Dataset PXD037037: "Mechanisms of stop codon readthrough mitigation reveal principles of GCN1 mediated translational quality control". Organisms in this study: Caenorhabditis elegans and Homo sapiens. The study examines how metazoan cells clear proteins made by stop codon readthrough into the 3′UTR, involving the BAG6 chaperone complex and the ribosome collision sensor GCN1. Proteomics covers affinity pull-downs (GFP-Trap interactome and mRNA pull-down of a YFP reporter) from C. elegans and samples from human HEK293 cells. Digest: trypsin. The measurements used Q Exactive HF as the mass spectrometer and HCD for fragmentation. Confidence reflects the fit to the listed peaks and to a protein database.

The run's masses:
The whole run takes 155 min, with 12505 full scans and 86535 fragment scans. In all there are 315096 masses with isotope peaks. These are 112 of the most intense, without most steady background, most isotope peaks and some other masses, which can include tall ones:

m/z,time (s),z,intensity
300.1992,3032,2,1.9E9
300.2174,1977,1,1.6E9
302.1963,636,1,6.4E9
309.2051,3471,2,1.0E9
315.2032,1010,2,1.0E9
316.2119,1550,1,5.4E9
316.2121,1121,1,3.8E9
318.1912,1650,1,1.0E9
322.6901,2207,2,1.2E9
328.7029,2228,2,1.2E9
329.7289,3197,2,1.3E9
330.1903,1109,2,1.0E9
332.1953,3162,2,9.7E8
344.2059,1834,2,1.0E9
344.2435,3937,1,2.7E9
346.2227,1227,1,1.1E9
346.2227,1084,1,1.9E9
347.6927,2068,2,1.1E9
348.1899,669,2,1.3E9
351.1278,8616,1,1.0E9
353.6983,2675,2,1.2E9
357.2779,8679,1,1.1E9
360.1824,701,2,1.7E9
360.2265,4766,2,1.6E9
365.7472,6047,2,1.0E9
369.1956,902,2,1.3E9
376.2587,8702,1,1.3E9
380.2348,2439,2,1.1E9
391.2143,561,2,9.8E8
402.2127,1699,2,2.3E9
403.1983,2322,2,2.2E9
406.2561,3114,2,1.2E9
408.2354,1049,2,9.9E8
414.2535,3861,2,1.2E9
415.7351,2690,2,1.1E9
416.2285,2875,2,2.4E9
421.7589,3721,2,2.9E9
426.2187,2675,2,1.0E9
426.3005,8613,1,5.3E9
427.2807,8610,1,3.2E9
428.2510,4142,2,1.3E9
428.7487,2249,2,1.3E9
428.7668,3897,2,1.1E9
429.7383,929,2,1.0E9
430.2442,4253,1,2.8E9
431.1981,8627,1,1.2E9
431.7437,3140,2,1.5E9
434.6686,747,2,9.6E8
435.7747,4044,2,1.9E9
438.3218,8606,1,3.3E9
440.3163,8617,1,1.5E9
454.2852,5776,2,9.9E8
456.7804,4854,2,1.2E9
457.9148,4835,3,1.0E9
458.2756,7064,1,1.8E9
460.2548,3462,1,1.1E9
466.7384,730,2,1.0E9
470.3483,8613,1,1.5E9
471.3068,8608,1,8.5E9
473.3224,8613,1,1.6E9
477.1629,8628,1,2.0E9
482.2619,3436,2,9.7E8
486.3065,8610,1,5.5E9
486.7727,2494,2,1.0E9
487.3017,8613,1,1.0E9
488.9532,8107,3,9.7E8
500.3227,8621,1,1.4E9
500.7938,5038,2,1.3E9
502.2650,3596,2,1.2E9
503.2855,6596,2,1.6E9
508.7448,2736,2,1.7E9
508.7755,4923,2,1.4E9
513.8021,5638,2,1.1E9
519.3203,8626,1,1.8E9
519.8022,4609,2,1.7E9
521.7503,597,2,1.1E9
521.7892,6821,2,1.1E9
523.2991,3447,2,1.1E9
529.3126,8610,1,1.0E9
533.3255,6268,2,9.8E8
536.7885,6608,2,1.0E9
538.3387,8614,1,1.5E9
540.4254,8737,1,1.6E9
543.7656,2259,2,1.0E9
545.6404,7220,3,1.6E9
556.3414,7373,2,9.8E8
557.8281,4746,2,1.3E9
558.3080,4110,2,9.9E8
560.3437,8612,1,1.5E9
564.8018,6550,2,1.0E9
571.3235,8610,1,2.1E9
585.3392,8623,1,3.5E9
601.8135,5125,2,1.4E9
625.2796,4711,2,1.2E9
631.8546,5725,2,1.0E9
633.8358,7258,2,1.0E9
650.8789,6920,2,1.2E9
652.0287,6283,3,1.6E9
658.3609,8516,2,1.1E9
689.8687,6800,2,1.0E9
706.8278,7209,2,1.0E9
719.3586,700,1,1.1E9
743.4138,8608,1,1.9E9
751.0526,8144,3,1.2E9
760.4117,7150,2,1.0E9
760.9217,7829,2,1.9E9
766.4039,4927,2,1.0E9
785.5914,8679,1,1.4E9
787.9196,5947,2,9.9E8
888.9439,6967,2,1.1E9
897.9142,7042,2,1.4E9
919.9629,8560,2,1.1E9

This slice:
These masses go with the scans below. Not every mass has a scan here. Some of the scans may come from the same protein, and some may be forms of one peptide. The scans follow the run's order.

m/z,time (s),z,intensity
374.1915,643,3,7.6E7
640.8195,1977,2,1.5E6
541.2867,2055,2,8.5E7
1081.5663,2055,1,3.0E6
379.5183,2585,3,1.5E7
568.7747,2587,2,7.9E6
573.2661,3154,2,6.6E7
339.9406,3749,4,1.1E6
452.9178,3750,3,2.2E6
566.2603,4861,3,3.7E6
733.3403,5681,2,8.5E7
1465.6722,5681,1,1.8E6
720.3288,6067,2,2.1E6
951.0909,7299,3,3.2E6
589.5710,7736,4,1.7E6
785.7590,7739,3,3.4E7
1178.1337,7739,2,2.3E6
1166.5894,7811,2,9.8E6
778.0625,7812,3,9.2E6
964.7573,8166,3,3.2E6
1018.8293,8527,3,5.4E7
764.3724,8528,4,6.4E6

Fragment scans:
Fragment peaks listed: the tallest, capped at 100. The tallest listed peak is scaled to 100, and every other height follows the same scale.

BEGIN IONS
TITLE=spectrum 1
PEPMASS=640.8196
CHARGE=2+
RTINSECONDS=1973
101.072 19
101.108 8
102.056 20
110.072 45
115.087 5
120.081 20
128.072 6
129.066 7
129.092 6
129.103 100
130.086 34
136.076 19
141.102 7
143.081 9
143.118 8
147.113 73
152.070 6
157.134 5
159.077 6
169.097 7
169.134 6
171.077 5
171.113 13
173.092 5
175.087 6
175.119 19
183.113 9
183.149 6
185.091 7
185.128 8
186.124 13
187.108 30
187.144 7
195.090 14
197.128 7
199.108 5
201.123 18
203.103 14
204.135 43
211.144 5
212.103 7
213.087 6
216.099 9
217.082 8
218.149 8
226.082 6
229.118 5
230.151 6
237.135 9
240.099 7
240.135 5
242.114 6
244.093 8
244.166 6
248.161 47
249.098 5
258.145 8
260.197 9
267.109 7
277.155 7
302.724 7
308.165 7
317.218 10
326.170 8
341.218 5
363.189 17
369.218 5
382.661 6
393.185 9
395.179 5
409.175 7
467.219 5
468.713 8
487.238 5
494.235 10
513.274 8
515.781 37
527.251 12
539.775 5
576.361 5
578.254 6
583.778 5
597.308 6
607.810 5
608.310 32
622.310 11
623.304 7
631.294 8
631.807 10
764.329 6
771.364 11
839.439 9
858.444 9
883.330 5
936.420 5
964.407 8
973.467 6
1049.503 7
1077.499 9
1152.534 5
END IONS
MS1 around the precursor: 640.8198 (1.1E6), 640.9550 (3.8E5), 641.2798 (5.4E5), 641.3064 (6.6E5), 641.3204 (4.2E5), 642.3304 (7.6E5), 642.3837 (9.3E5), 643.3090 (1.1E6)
Rank 1: unassigned

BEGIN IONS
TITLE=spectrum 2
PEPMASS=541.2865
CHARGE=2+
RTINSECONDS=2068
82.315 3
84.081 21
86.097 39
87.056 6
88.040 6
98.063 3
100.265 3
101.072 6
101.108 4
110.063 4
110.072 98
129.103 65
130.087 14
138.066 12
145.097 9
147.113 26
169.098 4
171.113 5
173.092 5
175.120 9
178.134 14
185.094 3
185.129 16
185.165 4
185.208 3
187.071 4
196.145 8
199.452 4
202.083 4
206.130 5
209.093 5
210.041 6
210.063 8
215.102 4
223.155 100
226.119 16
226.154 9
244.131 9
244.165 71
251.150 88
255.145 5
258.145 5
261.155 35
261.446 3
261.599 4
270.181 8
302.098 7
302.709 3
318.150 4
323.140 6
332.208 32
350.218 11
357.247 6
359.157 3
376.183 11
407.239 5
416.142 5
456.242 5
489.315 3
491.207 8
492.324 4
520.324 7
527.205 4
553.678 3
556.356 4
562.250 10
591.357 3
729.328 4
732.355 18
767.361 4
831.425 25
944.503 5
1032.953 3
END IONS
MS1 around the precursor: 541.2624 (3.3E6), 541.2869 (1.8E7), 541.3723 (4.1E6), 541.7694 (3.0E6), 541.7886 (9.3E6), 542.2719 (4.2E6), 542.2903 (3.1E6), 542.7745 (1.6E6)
Rank 1: HLVGIADDNK, 99%
Explained peaks: 147.113: y1 +K, 261.155: y2 +N, 376.183: y3 +D, 491.207: y4 +D, 562.250: y5 +A, 732.355: y7 +GI, 831.425: y8 +V, 944.503: y9 +L, 251.150: b2 +HL, 350.218: b3 +V, 407.239: b4 +G, 520.324: b5 +I, 591.357: b6 +A, 129.103: y1-H2O, 130.087: y1-NH3, 244.131: y2-NH3, 359.157: y3-NH3, 332.208: b3-H2O, 223.155: a2, 171.113: internal GI, 185.129: internal IA, 187.071: internal AD, 270.181: internal LVG, 302.098: internal ADD, 416.142: internal ADDN, 84.081: immonium K-NH3, 86.097: immonium L/I, 87.056: immonium N, 88.040: immonium D, 101.108: immonium K, 110.072: immonium H

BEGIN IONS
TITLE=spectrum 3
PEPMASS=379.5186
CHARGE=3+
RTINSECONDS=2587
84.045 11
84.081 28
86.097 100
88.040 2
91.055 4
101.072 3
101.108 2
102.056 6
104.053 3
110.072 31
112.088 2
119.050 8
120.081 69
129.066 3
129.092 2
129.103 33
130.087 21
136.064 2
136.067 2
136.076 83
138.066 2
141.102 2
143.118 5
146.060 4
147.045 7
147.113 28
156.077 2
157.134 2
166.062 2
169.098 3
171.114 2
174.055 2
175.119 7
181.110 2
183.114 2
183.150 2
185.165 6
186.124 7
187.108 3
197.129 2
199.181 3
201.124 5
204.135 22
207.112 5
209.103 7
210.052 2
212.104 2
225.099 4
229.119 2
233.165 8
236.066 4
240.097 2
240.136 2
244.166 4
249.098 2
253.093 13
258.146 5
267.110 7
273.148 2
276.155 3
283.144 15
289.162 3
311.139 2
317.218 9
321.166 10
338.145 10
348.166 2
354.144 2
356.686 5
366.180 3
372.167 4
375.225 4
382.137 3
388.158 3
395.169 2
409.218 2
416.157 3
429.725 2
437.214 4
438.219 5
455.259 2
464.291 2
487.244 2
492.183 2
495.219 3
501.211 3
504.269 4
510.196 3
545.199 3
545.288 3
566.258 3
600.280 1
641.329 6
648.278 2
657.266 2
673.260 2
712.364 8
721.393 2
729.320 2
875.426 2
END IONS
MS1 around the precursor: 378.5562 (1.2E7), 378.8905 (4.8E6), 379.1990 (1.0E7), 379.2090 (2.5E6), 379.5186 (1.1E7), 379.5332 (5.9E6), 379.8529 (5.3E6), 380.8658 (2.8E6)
Rank 1: YDHEQFLGK, 99%
Explained peaks: 147.113: y1 +K, 204.135: y2 +G, 317.218: y3 +L, 464.291: y4 +F, 721.393: y6 +EQ, 429.725: y7++ +H, 487.244: y8++ +D, 416.157: b3 +YDH, 545.199: b4 +E, 673.260: b5 +Q, 129.103: y1-H2O, 130.087: y1-NH3, 186.124: y2-H2O, 187.108: y2-NH3, 388.158: a3, 143.118: internal LG-CO, 171.114: internal LG, 225.099: internal DH-CO, 249.098: internal HE-H2O, 253.093: internal DH, 267.110: internal HE, 382.137: internal DHE, 395.169: internal HEQ, 510.196: internal DHEQ, 84.045: immonium E-H2O, 84.081: immonium K-NH3, 86.097: immonium L/I, 88.040: immonium D, 101.072: immonium Q, 101.108: immonium K, 102.056: immonium E, 110.072: immonium H, 120.081: immonium F, 136.076: immonium Y
Apparently also in the isolation window: IFYAHEVEK, charge 3, m/z 379.20; its peaks: 276.155: y2, 375.225: y3, 504.269: y4, 641.329: y5, 712.364: y6, 875.426: y7

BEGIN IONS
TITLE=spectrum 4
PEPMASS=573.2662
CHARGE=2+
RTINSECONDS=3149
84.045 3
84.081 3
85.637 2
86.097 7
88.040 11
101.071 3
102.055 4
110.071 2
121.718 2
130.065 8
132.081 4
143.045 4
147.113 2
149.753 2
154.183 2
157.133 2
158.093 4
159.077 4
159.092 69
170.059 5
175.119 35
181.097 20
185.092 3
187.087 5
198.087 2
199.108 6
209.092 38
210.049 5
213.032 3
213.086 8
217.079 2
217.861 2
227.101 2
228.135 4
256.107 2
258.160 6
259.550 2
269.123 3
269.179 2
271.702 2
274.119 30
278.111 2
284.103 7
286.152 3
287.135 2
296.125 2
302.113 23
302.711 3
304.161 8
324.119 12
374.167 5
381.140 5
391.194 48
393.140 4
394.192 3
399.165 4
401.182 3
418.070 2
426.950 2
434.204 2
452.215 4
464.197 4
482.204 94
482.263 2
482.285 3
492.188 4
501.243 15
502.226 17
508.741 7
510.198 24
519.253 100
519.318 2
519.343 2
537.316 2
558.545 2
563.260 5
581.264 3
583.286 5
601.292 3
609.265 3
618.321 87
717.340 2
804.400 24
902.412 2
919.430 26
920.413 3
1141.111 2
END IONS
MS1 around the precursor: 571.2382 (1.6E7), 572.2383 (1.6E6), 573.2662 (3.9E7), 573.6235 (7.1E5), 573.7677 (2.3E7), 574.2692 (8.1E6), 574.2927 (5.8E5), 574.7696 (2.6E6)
Rank 1: EPDWVQSER, 99%
Explained peaks: 175.119: y1 +R, 304.161: y2 +E, 391.194: y3 +S, 519.253: y4 +Q, 618.321: y5 +V, 804.400: y6 +W, 919.430: y7 +D, 508.741: y8++ +P, 227.101: b2 +EP, 158.093: y1-NH3, 286.152: y2-H2O, 287.135: y2-NH3, 374.167: y3-NH3, 501.243: y4-H2O, 502.226: y4-NH3, 601.292: y5-NH3, 394.192: y6-NH3++, 209.092: b2-H2O, 324.119: b3-H2O, 510.198: b4-H2O, 609.265: b5-H2O, 102.055: a1, 199.108: a2, 185.092: internal PD-CO, 213.086: internal PD, 228.135: internal VQ, 274.119: internal DW-CO, 302.113: internal DW, 399.165: internal PDW, 401.182: internal DWV, 84.045: immonium E-H2O, 88.040: immonium D, 101.071: immonium Q, 159.092: immonium W

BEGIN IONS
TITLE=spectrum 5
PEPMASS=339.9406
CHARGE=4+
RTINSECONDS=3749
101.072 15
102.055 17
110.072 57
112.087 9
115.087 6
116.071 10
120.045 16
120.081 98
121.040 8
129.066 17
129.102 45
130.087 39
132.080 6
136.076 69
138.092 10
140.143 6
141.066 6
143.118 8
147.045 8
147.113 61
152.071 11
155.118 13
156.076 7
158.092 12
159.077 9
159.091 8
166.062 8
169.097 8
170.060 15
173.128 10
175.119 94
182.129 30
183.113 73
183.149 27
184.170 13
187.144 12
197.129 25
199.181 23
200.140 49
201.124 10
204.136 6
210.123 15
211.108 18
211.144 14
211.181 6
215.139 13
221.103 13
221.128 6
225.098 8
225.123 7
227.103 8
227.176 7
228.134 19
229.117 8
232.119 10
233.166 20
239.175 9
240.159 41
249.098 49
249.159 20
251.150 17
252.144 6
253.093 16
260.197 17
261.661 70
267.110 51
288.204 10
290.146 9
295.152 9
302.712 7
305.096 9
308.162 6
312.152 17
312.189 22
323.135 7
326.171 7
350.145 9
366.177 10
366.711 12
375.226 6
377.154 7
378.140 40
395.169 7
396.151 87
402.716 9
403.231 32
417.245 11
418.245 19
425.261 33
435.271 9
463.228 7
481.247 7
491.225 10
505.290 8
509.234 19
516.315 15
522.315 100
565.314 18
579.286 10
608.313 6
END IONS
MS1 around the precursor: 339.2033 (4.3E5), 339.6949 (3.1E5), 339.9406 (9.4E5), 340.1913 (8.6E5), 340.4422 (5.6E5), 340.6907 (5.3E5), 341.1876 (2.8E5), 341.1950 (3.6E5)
Rank 1: EHEIVQVPLHR, 99%
Explained peaks: 175.119: y1 +R, 425.261: y3 +LH, 522.315: y4 +P, 261.661: y4++, 375.226: y6++ +QV, 267.110: b2 +EH, 396.151: b3 +E, 509.234: b4 +I, 608.313: b5 +V, 158.092: y1-NH3, 295.152: y2-NH3, 505.290: y4-NH3, 366.711: y6-NH3++, 249.098: b2-H2O, 378.140: b3-H2O, 491.225: b4-H2O, 102.055: a1, 101.072: immonium Q, 110.072: immonium H, 112.087: immonium R-NH3

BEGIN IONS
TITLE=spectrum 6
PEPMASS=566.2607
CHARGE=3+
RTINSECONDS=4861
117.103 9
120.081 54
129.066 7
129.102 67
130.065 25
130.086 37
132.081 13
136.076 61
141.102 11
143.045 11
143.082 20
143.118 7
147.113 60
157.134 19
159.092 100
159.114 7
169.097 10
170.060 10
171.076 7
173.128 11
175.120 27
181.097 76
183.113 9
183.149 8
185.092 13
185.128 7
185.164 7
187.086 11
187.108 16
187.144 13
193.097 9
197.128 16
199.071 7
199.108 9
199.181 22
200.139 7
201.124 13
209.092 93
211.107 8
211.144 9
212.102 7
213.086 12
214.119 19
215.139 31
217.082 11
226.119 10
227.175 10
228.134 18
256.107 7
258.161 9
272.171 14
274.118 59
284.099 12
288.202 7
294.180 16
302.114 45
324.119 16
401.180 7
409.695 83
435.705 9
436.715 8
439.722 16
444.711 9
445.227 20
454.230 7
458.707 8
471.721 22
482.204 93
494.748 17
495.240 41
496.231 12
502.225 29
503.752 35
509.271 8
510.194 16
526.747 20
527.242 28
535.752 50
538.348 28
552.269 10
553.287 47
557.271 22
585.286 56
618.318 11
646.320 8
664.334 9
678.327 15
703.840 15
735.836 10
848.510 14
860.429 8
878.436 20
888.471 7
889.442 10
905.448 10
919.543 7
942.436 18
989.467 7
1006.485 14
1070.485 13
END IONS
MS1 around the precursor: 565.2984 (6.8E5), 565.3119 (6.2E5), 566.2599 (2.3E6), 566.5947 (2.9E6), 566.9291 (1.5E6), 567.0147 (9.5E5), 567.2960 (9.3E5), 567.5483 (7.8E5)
Rank 1: EPDWVQSEREM[Oxidation]FK, 99%
Explained peaks: 147.113: y1 +K, 294.180: y2 +F, 942.436: y7, 471.721: y7++, 1070.485: y8 +Q, 535.752: y8++, 585.286: y9++ +V, 678.327: y10++ +W, 735.836: y11++ +D, 129.102: y1-H2O, 130.086: y1-NH3, 878.436: y7-CH4SO, 439.722: y7-CH4SO++, 503.752: y8-CH4SO++, 526.747: y8-H2O++, 527.242: y8-NH3++, 553.287: y9-CH4SO++, 703.840: y11-CH4SO++, 209.092: b2-H2O, 324.119: b3-H2O, 510.194: b4-H2O, 199.108: a2, 401.180: internal DWV, 502.225: internal SERE, 120.081: immonium F, 159.092: immonium W

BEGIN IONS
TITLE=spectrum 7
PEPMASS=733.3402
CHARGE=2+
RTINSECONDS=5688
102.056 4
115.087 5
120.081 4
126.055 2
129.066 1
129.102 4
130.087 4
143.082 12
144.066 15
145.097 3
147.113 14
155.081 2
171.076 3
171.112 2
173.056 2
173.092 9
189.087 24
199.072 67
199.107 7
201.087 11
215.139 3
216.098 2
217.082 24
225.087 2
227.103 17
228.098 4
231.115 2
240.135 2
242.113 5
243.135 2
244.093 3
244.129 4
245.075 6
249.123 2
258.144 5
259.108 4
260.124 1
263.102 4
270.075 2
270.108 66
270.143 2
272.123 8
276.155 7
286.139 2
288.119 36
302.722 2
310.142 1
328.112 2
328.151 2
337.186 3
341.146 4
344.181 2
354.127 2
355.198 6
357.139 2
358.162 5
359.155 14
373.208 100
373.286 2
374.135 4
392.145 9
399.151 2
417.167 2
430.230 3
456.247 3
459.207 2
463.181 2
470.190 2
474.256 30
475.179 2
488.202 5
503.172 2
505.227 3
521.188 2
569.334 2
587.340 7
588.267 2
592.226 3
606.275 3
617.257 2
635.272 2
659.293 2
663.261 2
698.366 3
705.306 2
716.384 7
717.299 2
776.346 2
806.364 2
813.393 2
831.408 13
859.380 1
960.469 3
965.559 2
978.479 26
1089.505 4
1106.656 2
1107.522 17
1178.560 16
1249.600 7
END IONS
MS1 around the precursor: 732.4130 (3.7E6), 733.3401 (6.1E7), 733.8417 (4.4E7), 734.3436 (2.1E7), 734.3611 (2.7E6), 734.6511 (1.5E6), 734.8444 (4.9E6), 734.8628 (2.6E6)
Rank 1: DTAAEFDELTPEK, 99%
Explained peaks: 147.113: y1 +K, 276.155: y2 +E, 373.208: y3 +P, 474.256: y4 +T, 587.340: y5 +L, 716.384: y6 +E, 831.408: y7 +D, 978.479: y8 +F, 1107.522: y9 +E, 1178.560: y10 +A, 1249.600: y11 +A, 217.082: b2 +DT, 288.119: b3 +A, 359.155: b4 +A, 488.202: b5 +E, 635.272: b6 +F, 129.102: y1-H2O, 130.087: y1-NH3, 258.144: y2-H2O, 355.198: y3-H2O, 456.247: y4-H2O, 569.334: y5-H2O, 698.366: y6-H2O, 813.393: y7-H2O, 960.469: y8-H2O, 1089.505: y9-H2O, 199.072: b2-H2O, 270.108: b3-H2O, 341.146: b4-H2O, 470.190: b5-H2O, 617.257: b6-H2O, 189.087: a2, 260.124: a3, 115.087: internal AA-CO, 143.082: internal AA, 145.097: internal TA-CO, 155.081: internal TA-H2O, 171.112: internal TP-CO, 173.092: internal TA, 199.107: internal TP, 201.087: internal AE, 215.139: internal LT, 227.103: internal PE, 243.135: internal EL, 244.129: internal TAA, 245.075: internal DE, 263.102: internal FD, 272.123: internal AAE, 310.142: internal TPE-H2O, 328.151: internal TPE, 344.181: internal ELT, 358.162: internal DEL, 374.135: internal EFD-H2O, 392.145: internal EFD, 459.207: internal DELT, 463.181: internal AEFD, 505.227: internal FDEL, 521.188: internal EFDE, 102.056: immonium E, 120.081: immonium F

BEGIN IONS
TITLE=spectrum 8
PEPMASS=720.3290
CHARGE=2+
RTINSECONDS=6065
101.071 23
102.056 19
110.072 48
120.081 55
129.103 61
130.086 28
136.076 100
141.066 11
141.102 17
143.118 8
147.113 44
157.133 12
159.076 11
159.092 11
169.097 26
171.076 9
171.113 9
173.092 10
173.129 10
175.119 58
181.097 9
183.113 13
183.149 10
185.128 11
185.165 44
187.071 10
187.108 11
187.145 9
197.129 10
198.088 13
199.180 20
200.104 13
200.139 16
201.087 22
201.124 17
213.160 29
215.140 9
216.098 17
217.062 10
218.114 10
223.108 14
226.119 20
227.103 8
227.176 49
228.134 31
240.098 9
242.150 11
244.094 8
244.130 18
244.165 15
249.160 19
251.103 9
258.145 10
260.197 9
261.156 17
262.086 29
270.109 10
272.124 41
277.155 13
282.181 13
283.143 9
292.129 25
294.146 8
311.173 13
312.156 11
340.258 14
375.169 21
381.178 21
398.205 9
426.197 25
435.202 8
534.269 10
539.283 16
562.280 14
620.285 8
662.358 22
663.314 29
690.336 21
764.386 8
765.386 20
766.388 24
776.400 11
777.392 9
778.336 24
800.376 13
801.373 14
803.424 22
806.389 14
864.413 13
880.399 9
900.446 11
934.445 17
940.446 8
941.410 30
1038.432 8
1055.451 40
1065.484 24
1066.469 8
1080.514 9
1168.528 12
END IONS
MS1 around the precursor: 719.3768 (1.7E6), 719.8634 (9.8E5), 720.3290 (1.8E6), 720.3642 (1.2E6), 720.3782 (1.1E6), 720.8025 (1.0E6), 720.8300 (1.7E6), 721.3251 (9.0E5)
Rank 1: M[Oxidation]NLMQSVNEAMR, 90%
Explained peaks: 175.119: y1 +R, 620.285: y5, 806.389: y7 +SV, 934.445: y8 +Q, 1065.484: y9 +M, 262.086: b2 +M[Oxidation]N, 375.169: b3 +L, 198.088: b2-CH4SO, 311.173: b3-CH4SO, 101.071: immonium Q, 102.056: immonium E

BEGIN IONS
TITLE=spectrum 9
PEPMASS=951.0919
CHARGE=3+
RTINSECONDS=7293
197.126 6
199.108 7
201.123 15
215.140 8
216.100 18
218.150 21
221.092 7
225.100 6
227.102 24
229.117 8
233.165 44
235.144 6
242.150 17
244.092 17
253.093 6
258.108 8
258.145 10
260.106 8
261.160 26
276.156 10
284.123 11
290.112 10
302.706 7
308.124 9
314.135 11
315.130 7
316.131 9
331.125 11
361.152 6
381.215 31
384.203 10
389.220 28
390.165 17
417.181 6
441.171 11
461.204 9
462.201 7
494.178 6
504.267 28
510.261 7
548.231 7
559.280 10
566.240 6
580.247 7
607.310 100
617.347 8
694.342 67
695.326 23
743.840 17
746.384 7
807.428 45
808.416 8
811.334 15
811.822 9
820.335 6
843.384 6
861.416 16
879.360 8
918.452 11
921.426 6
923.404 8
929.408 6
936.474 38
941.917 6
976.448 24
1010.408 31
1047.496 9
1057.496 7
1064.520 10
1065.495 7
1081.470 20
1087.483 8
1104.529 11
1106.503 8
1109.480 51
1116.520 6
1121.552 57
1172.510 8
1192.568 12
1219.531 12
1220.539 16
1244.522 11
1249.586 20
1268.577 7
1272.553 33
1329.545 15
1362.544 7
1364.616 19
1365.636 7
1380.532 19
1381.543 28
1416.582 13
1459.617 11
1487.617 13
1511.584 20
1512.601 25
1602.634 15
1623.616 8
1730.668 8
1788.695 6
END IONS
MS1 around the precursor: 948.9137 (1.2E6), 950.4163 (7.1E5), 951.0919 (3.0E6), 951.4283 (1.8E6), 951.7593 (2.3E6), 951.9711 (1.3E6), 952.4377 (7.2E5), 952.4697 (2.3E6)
Rank 1: WEDYREMVYGSADGAGQELSPEYAK, 99%
Explained peaks: 218.150: y2 +AK, 381.215: y3 +Y, 510.261: y4 +E, 607.310: y5 +P, 694.342: y6 +S, 807.428: y7 +L, 936.474: y8 +E, 1064.520: y9 +Q, 1121.552: y10 +G, 1192.568: y11 +A, 1249.586: y12 +G, 1364.616: y13 +D, 921.426: y18++, 1268.577: y23++, 316.131: b2 +WE, 879.360: b6, 1010.408: b7 +M, 1109.480: b8 +V, 1272.553: b9 +Y, 1329.545: b10 +G, 1416.582: b11 +S, 1487.617: b12 +A, 1602.634: b13 +D, 201.123: y2-NH3, 918.452: y8-H2O, 1047.496: y9-NH3, 1104.529: y10-NH3, 199.108: internal PE-CO, 216.100: internal GSA, 221.092: internal YG, 227.102: internal PE, 244.092: internal ADG, 258.108: internal QE, 290.112: internal YGS-H2O, 308.124: internal YGS, 314.135: internal SPE, 315.130: internal GQE, 331.125: internal GSAD, 390.165: internal PEY, 461.204: internal PEYA

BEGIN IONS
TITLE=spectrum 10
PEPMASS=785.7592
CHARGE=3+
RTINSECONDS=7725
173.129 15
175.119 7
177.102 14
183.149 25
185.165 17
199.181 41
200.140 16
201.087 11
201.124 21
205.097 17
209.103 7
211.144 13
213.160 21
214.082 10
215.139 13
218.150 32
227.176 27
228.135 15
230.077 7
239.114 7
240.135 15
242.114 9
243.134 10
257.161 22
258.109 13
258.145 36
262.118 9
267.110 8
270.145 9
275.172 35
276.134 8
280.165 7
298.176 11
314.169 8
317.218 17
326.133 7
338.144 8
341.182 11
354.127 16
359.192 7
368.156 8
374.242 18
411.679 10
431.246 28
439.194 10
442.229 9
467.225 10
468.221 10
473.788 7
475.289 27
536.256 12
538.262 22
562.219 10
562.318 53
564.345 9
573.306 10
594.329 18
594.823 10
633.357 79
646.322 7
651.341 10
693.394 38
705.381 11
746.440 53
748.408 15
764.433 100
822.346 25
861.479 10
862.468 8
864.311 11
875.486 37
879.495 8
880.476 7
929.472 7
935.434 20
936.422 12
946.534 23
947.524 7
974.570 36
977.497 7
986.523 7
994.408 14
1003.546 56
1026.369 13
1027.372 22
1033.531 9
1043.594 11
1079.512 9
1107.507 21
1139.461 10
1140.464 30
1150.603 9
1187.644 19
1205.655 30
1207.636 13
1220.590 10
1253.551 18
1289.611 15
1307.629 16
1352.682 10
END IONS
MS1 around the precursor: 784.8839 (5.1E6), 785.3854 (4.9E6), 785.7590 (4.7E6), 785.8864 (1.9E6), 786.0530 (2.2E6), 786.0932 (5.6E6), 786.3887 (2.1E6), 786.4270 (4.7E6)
Rank 1: LIVTHEAPISSGFGAEIASTVQK, 99%
Explained peaks: 275.172: y2 +QK, 374.242: y3 +V, 475.289: y4 +T, 562.318: y5 +S, 633.357: y6 +A, 746.440: y7 +I, 875.486: y8 +E, 1003.546: y10 +GA, 1150.603: y11 +F, 1207.636: y12 +G, 227.176: b2 +LI, 693.394: b6, 764.433: b7 +A, 861.479: b8 +P, 431.246: b8++, 974.570: b9 +I, 1205.655: b12 +SSG, 705.381: b14++ +FG, 257.161: y2-H2O, 258.145: y2-NH3, 986.523: y10-NH3, 1043.594: b10-H2O, 1187.644: b12-H2O, 594.329: b12-H2O++, 199.181: a2, 173.129: internal VT-CO, 177.102: internal GF-CO, 183.149: internal PI-CO, 185.165: internal IV-CO, 200.140: internal VQ-CO, 201.087: internal EA, 201.124: internal VT, 205.097: internal GF, 211.144: internal PI, 213.160: internal IV, 215.139: internal EI-CO, 228.135: internal VQ, 239.114: internal TH, 243.134: internal EI, 258.109: internal GAE, 262.118: internal GFG, 267.110: internal HE, 276.134: internal FGA, 280.165: internal PIS-H2O, 298.176: internal PIS, 314.169: internal AEI, 338.144: internal HEA, 359.192: internal ASTV, 368.156: internal THE, 439.194: internal THEA, 442.229: internal PISSG, 467.225: internal VTHE

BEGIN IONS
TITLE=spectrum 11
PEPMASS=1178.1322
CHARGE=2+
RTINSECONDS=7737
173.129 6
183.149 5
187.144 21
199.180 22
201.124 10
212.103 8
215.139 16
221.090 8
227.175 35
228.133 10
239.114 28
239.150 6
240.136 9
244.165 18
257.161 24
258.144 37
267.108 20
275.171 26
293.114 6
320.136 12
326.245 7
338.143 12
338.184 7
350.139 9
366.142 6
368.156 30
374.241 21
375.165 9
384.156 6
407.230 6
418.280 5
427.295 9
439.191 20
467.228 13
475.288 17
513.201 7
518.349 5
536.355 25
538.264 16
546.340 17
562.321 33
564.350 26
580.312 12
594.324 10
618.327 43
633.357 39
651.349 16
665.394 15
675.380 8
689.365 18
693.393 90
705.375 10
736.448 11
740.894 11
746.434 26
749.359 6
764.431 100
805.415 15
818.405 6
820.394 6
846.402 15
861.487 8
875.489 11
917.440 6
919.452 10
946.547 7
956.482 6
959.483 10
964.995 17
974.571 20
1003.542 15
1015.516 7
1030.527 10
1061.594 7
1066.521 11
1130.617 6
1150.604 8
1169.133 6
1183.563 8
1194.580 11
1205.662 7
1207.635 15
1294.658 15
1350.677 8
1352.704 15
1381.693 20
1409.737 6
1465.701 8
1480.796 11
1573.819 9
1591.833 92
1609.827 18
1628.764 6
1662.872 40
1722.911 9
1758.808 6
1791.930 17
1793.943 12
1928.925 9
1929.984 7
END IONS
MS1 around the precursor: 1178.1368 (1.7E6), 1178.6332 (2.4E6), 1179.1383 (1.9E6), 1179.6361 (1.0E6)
The same neutral mass as scan 10, in a different charge state and at about the same time. Shared peaks include that scan's y4, y5, y6, y7, y8, y10, y11 and y12.
Rank 1: LIVTHEAPISSGFGAEIASTVQK, 99%
Explained peaks: 275.171: y2 +QK, 374.241: y3 +V, 475.288: y4 +T, 562.321: y5 +S, 633.357: y6 +A, 746.434: y7 +I, 875.489: y8 +E, 1003.542: y10 +GA, 1150.604: y11 +F, 1207.635: y12 +G, 1294.658: y13 +S, 1381.693: y14 +S, 1591.833: y16 +PI, 1662.872: y17 +A, 1791.930: y18 +E, 964.995: y19++ +H, 1015.516: y20++ +T, 227.175: b2 +LI, 326.245: b3 +V, 427.295: b4 +T, 564.350: b5 +H, 693.393: b6 +E, 764.431: b7 +A, 861.487: b8 +P, 974.571: b9 +I, 1061.594: b10 +S, 1205.662: b12 +SG, 1352.704: b13 +F, 1409.737: b14 +G, 705.375: b14++, 1480.796: b15 +A, 740.894: b15++, 1609.827: b16 +E, 805.415: b16++, 1722.911: b17 +I, 1793.943: b18 +A, 257.161: y2-H2O, 258.144: y2-NH3, 1573.819: y16-H2O, 956.482: y19-NH3++, 546.340: b5-H2O, 675.380: b6-H2O, 1130.617: b11-H2O, 594.324: b12-H2O++, 199.180: a2, 536.355: a5, 665.394: a6, 1169.133: precursor-H2O++, 173.129: internal VT-CO, 201.124: internal VT, 228.133: internal VQ, 239.114: internal TH, 267.108: internal HE, 338.184: internal VTH, 368.156: internal THE, 439.191: internal THEA, 467.228: internal VTHE
Apparently also in the isolation window: TIYGYEYDGVQFTEAPNYPK, charge 2, m/z 1178.05; its peaks: 215.139: b2, 244.165: y2, 407.230: y3, 618.327: y5, 689.365: y6, 818.405: y7, 919.452: y8, 1066.521: y9, 1194.580: y10, 1350.677: y12, 1465.701: y13, 1628.764: y14

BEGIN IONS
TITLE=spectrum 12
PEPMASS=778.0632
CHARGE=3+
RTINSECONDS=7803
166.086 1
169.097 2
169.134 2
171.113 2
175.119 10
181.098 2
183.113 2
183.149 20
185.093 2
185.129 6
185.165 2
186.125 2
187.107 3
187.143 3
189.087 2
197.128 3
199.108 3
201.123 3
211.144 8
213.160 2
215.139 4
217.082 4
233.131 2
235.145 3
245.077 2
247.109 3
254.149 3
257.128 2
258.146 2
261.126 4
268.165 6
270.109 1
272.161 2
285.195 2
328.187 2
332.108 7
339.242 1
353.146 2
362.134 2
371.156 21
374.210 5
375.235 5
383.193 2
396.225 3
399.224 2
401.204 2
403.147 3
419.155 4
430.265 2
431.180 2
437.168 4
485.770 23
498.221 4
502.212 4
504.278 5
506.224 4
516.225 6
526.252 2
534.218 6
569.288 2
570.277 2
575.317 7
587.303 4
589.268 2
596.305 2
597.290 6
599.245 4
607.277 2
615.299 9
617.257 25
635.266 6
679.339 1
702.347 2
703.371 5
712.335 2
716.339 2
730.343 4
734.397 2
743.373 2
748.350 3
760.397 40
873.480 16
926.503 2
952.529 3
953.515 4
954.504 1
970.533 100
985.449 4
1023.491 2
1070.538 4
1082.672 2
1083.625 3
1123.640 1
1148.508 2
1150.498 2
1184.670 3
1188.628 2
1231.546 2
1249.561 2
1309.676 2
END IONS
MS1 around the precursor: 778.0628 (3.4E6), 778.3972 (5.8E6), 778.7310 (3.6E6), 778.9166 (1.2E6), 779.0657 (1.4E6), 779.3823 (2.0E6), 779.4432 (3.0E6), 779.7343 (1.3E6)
Rank 1: LASEDVPTGDYTIPLGQAETVR, 99%
Explained peaks: 175.119: y1 +R, 375.235: y3 +TV, 504.278: y4 +E, 575.317: y5 +A, 703.371: y6 +Q, 760.397: y7 +G, 873.480: y8 +L, 970.533: y9 +P, 485.770: y9++, 1083.625: y10 +I, 1184.670: y11 +T, 185.129: b2 +LA, 272.161: b3 +S, 401.204: b4 +E, 516.225: b5 +D, 615.299: b6 +V, 985.449: b10, 1148.508: b11 +Y, 1249.561: b12 +T, 743.373: y7-NH3, 952.529: y9-H2O, 953.515: y9-NH3, 254.149: b3-H2O, 383.193: b4-H2O, 498.221: b5-H2O, 597.290: b6-H2O, 1231.546: b12-H2O, 587.303: a6, 169.134: internal VP-CO, 171.113: internal LG, 181.098: internal PT-H2O, 183.113: internal TV-H2O, 183.149: internal IP-CO, 187.143: internal TI-CO, 189.087: internal SE-CO, 197.128: internal VP, 199.108: internal PT, 201.123: internal TV, 211.144: internal IP, 215.139: internal TI, 217.082: internal SE, 245.077: internal ED, 268.165: internal PLG, 332.108: internal SED, 371.156: internal PTGD, 396.225: internal PLGQ, 403.147: internal ASED, 431.180: internal SEDV, 437.168: internal TGDY, 534.218: internal PTGDY, 596.305: internal PLGQAE, 635.266: internal PTGDYT

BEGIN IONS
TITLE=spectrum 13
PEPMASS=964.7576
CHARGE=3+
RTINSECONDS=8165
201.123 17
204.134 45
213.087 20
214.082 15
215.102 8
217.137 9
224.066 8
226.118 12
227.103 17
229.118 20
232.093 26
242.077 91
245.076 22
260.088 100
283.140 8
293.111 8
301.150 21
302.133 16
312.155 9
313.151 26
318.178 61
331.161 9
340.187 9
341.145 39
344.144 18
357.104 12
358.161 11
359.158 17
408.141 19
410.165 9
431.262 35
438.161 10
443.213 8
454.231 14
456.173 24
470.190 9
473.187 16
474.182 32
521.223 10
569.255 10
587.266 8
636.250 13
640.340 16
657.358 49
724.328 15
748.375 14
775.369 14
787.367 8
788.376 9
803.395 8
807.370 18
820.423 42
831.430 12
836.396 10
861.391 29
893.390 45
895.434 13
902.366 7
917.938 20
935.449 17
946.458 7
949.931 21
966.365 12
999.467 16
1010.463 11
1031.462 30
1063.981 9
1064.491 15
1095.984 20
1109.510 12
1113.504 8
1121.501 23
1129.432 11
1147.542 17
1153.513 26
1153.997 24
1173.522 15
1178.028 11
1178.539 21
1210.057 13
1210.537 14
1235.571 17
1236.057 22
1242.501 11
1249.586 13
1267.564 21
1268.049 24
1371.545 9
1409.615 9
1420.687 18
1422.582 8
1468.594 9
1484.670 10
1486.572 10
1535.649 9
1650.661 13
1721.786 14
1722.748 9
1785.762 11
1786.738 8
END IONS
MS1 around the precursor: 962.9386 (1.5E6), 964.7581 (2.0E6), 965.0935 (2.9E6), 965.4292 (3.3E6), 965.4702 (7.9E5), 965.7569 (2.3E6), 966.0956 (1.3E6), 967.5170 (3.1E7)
Rank 1: DGSVDLDEYIGDM[Oxidation]YRPDDYPELNGK, 99%
Explained peaks: 204.134: y2 +GK, 318.178: y3 +N, 431.262: y4 +L, 657.358: y6 +PE, 820.423: y7 +Y, 935.449: y8 +D, 1147.542: y10 +PD, 807.370: y13++ +M[Oxidation]YR, 1785.762: y15 +GD, 893.390: y15++, 949.931: y16++ +I, 1031.462: y17++ +Y, 1095.984: y18++ +E, 1153.513: y19++ +D, 1210.057: y20++ +L, 1267.564: y21++ +D, 260.088: b3 +DGS, 359.158: b4 +V, 474.182: b5 +D, 587.266: b6 +L, 301.150: y3-NH3, 640.340: y6-NH3, 803.395: y7-NH3, 775.369: y13-CH4SO++, 1721.786: y15-CH4SO, 861.391: y15-CH4SO++, 917.938: y16-CH4SO++, 999.467: y17-CH4SO++, 1121.501: y19-CH4SO++, 242.077: b3-H2O, 341.145: b4-H2O, 456.173: b5-H2O, 569.255: b6-H2O, 232.093: a3, 331.161: a4, 201.123: internal DL-CO, 213.087: internal PD, 215.102: internal VD, 227.103: internal PE, 229.118: internal DL, 245.076: internal DE, 293.111: internal EY, 302.133: internal SVD, 340.187: internal PEL, 344.144: internal DLD, 358.161: internal LDE, 408.141: internal DEY, 443.213: internal VDLD, 454.231: internal PELN, 473.187: internal DLDE, 521.223: internal LDEY

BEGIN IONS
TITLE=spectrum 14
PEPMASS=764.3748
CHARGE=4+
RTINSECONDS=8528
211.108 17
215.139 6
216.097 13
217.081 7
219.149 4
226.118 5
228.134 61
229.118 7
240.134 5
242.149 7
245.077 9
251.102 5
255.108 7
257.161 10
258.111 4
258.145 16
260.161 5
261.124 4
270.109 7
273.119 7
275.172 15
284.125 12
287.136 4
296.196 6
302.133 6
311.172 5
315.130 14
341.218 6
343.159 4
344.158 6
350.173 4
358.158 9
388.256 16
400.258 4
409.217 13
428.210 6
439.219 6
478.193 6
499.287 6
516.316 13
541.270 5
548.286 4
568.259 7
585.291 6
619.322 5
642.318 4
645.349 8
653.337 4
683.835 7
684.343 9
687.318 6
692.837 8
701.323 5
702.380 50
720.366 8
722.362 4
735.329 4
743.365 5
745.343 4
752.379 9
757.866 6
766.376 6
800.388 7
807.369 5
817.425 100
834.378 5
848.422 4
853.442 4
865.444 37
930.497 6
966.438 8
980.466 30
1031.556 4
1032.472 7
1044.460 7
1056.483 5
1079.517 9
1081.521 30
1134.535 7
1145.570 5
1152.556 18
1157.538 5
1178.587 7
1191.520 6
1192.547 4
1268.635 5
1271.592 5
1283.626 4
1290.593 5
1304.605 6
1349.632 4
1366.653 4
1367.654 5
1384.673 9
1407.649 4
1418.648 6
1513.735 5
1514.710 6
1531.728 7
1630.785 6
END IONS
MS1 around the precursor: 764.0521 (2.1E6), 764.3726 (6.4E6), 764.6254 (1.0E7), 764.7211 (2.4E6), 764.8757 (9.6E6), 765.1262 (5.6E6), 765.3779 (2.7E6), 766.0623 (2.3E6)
Rank 1: LNLDEIVAHYDTFVGSQATDYGEQLQK, 99%
Explained peaks: 275.172: y2 +QK, 388.256: y3 +L, 516.316: y4 +Q, 645.349: y5 +E, 702.380: y6 +G, 865.444: y7 +Y, 980.466: y8 +D, 1081.521: y9 +T, 541.270: y9++, 1152.556: y10 +A, 1367.654: y12 +SQ, 228.134: b2 +LN, 341.218: b3 +L, 585.291: b5 +DE, 1283.626: b11, 642.318: b11++, 1384.673: b12 +T, 692.837: b12++, 1531.728: b13 +F, 766.376: b13++, 257.161: y2-H2O, 258.145: y2-NH3, 499.287: y4-NH3, 848.422: y7-NH3, 1134.535: y10-H2O, 1349.632: y12-H2O, 1407.649: y13-NH3, 211.108: b2-NH3, 439.219: b4-NH3, 568.259: b5-NH3, 1366.653: b12-H2O, 683.835: b12-H2O++, 1513.735: b13-H2O, 1514.710: b13-NH3, 757.866: b13-NH3++, 216.097: internal SQ, 217.081: internal DT, 229.118: internal LD, 242.149: internal QL, 245.077: internal DE, 255.108: internal GSQ-H2O, 258.111: internal EQ, 273.119: internal GSQ, 287.136: internal SQA, 315.130: internal GEQ, 343.159: internal NLD, 344.158: internal GSQA, 358.158: internal LDE, 478.193: internal YGEQ

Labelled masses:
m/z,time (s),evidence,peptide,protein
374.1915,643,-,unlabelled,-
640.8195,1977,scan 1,unlabelled,-
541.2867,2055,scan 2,HLVGIADDNK,calu-1
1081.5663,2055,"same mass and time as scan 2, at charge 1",HLVGIADDNK,calu-1
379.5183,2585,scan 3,YDHEQFLGK,calu-1
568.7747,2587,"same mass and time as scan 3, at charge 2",YDHEQFLGK,calu-1
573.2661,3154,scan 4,EPDWVQSER,calu-1
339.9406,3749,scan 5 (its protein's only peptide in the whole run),EHEIVQVPLHR,cnp-2 (rests on one peptide)
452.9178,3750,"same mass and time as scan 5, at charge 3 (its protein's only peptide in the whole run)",EHEIVQVPLHR,cnp-2 (rests on one peptide)
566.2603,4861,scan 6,EPDWVQSEREM[Oxidation]FK,calu-1
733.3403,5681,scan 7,DTAAEFDELTPEK,calu-1
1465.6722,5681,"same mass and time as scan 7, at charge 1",DTAAEFDELTPEK,calu-1
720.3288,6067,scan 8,M[Oxidation]NLMQSVNEAMR,bckd-1b
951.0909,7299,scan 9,WEDYREMVYGSADGAGQELSPEYAK,calu-1
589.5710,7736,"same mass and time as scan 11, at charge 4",LIVTHEAPISSGFGAEIASTVQK,bckd-1b
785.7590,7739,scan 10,LIVTHEAPISSGFGAEIASTVQK,bckd-1b
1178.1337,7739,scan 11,LIVTHEAPISSGFGAEIASTVQK,bckd-1b
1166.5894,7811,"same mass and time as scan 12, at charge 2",LASEDVPTGDYTIPLGQAETVR,bckd-1b
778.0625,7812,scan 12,LASEDVPTGDYTIPLGQAETVR,bckd-1b
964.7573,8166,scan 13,DGSVDLDEYIGDM[Oxidation]YRPDDYPELNGK,calu-1
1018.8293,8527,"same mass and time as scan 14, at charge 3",LNLDEIVAHYDTFVGSQATDYGEQLQK,calu-1
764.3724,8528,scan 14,LNLDEIVAHYDTFVGSQATDYGEQLQK,calu-1

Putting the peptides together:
- Scans 2, 3, 4, 6, 7, 9, 13 and 14: 8 peptides of Reticulocalbin-3 (calu-1, G5EBH7). These scans cover residues 39-60, 120-144, 198-235, 269-278 and 282-308 of its 314 residues.
- Scans 8, 10, 11 and 12: 3 peptides of 2-oxoisovalerate dehydrogenase subunit beta, mitochondrial (bckd-1b, Q93619). These scans cover residues 45-56, 220-241 and 299-321 of its 366 residues.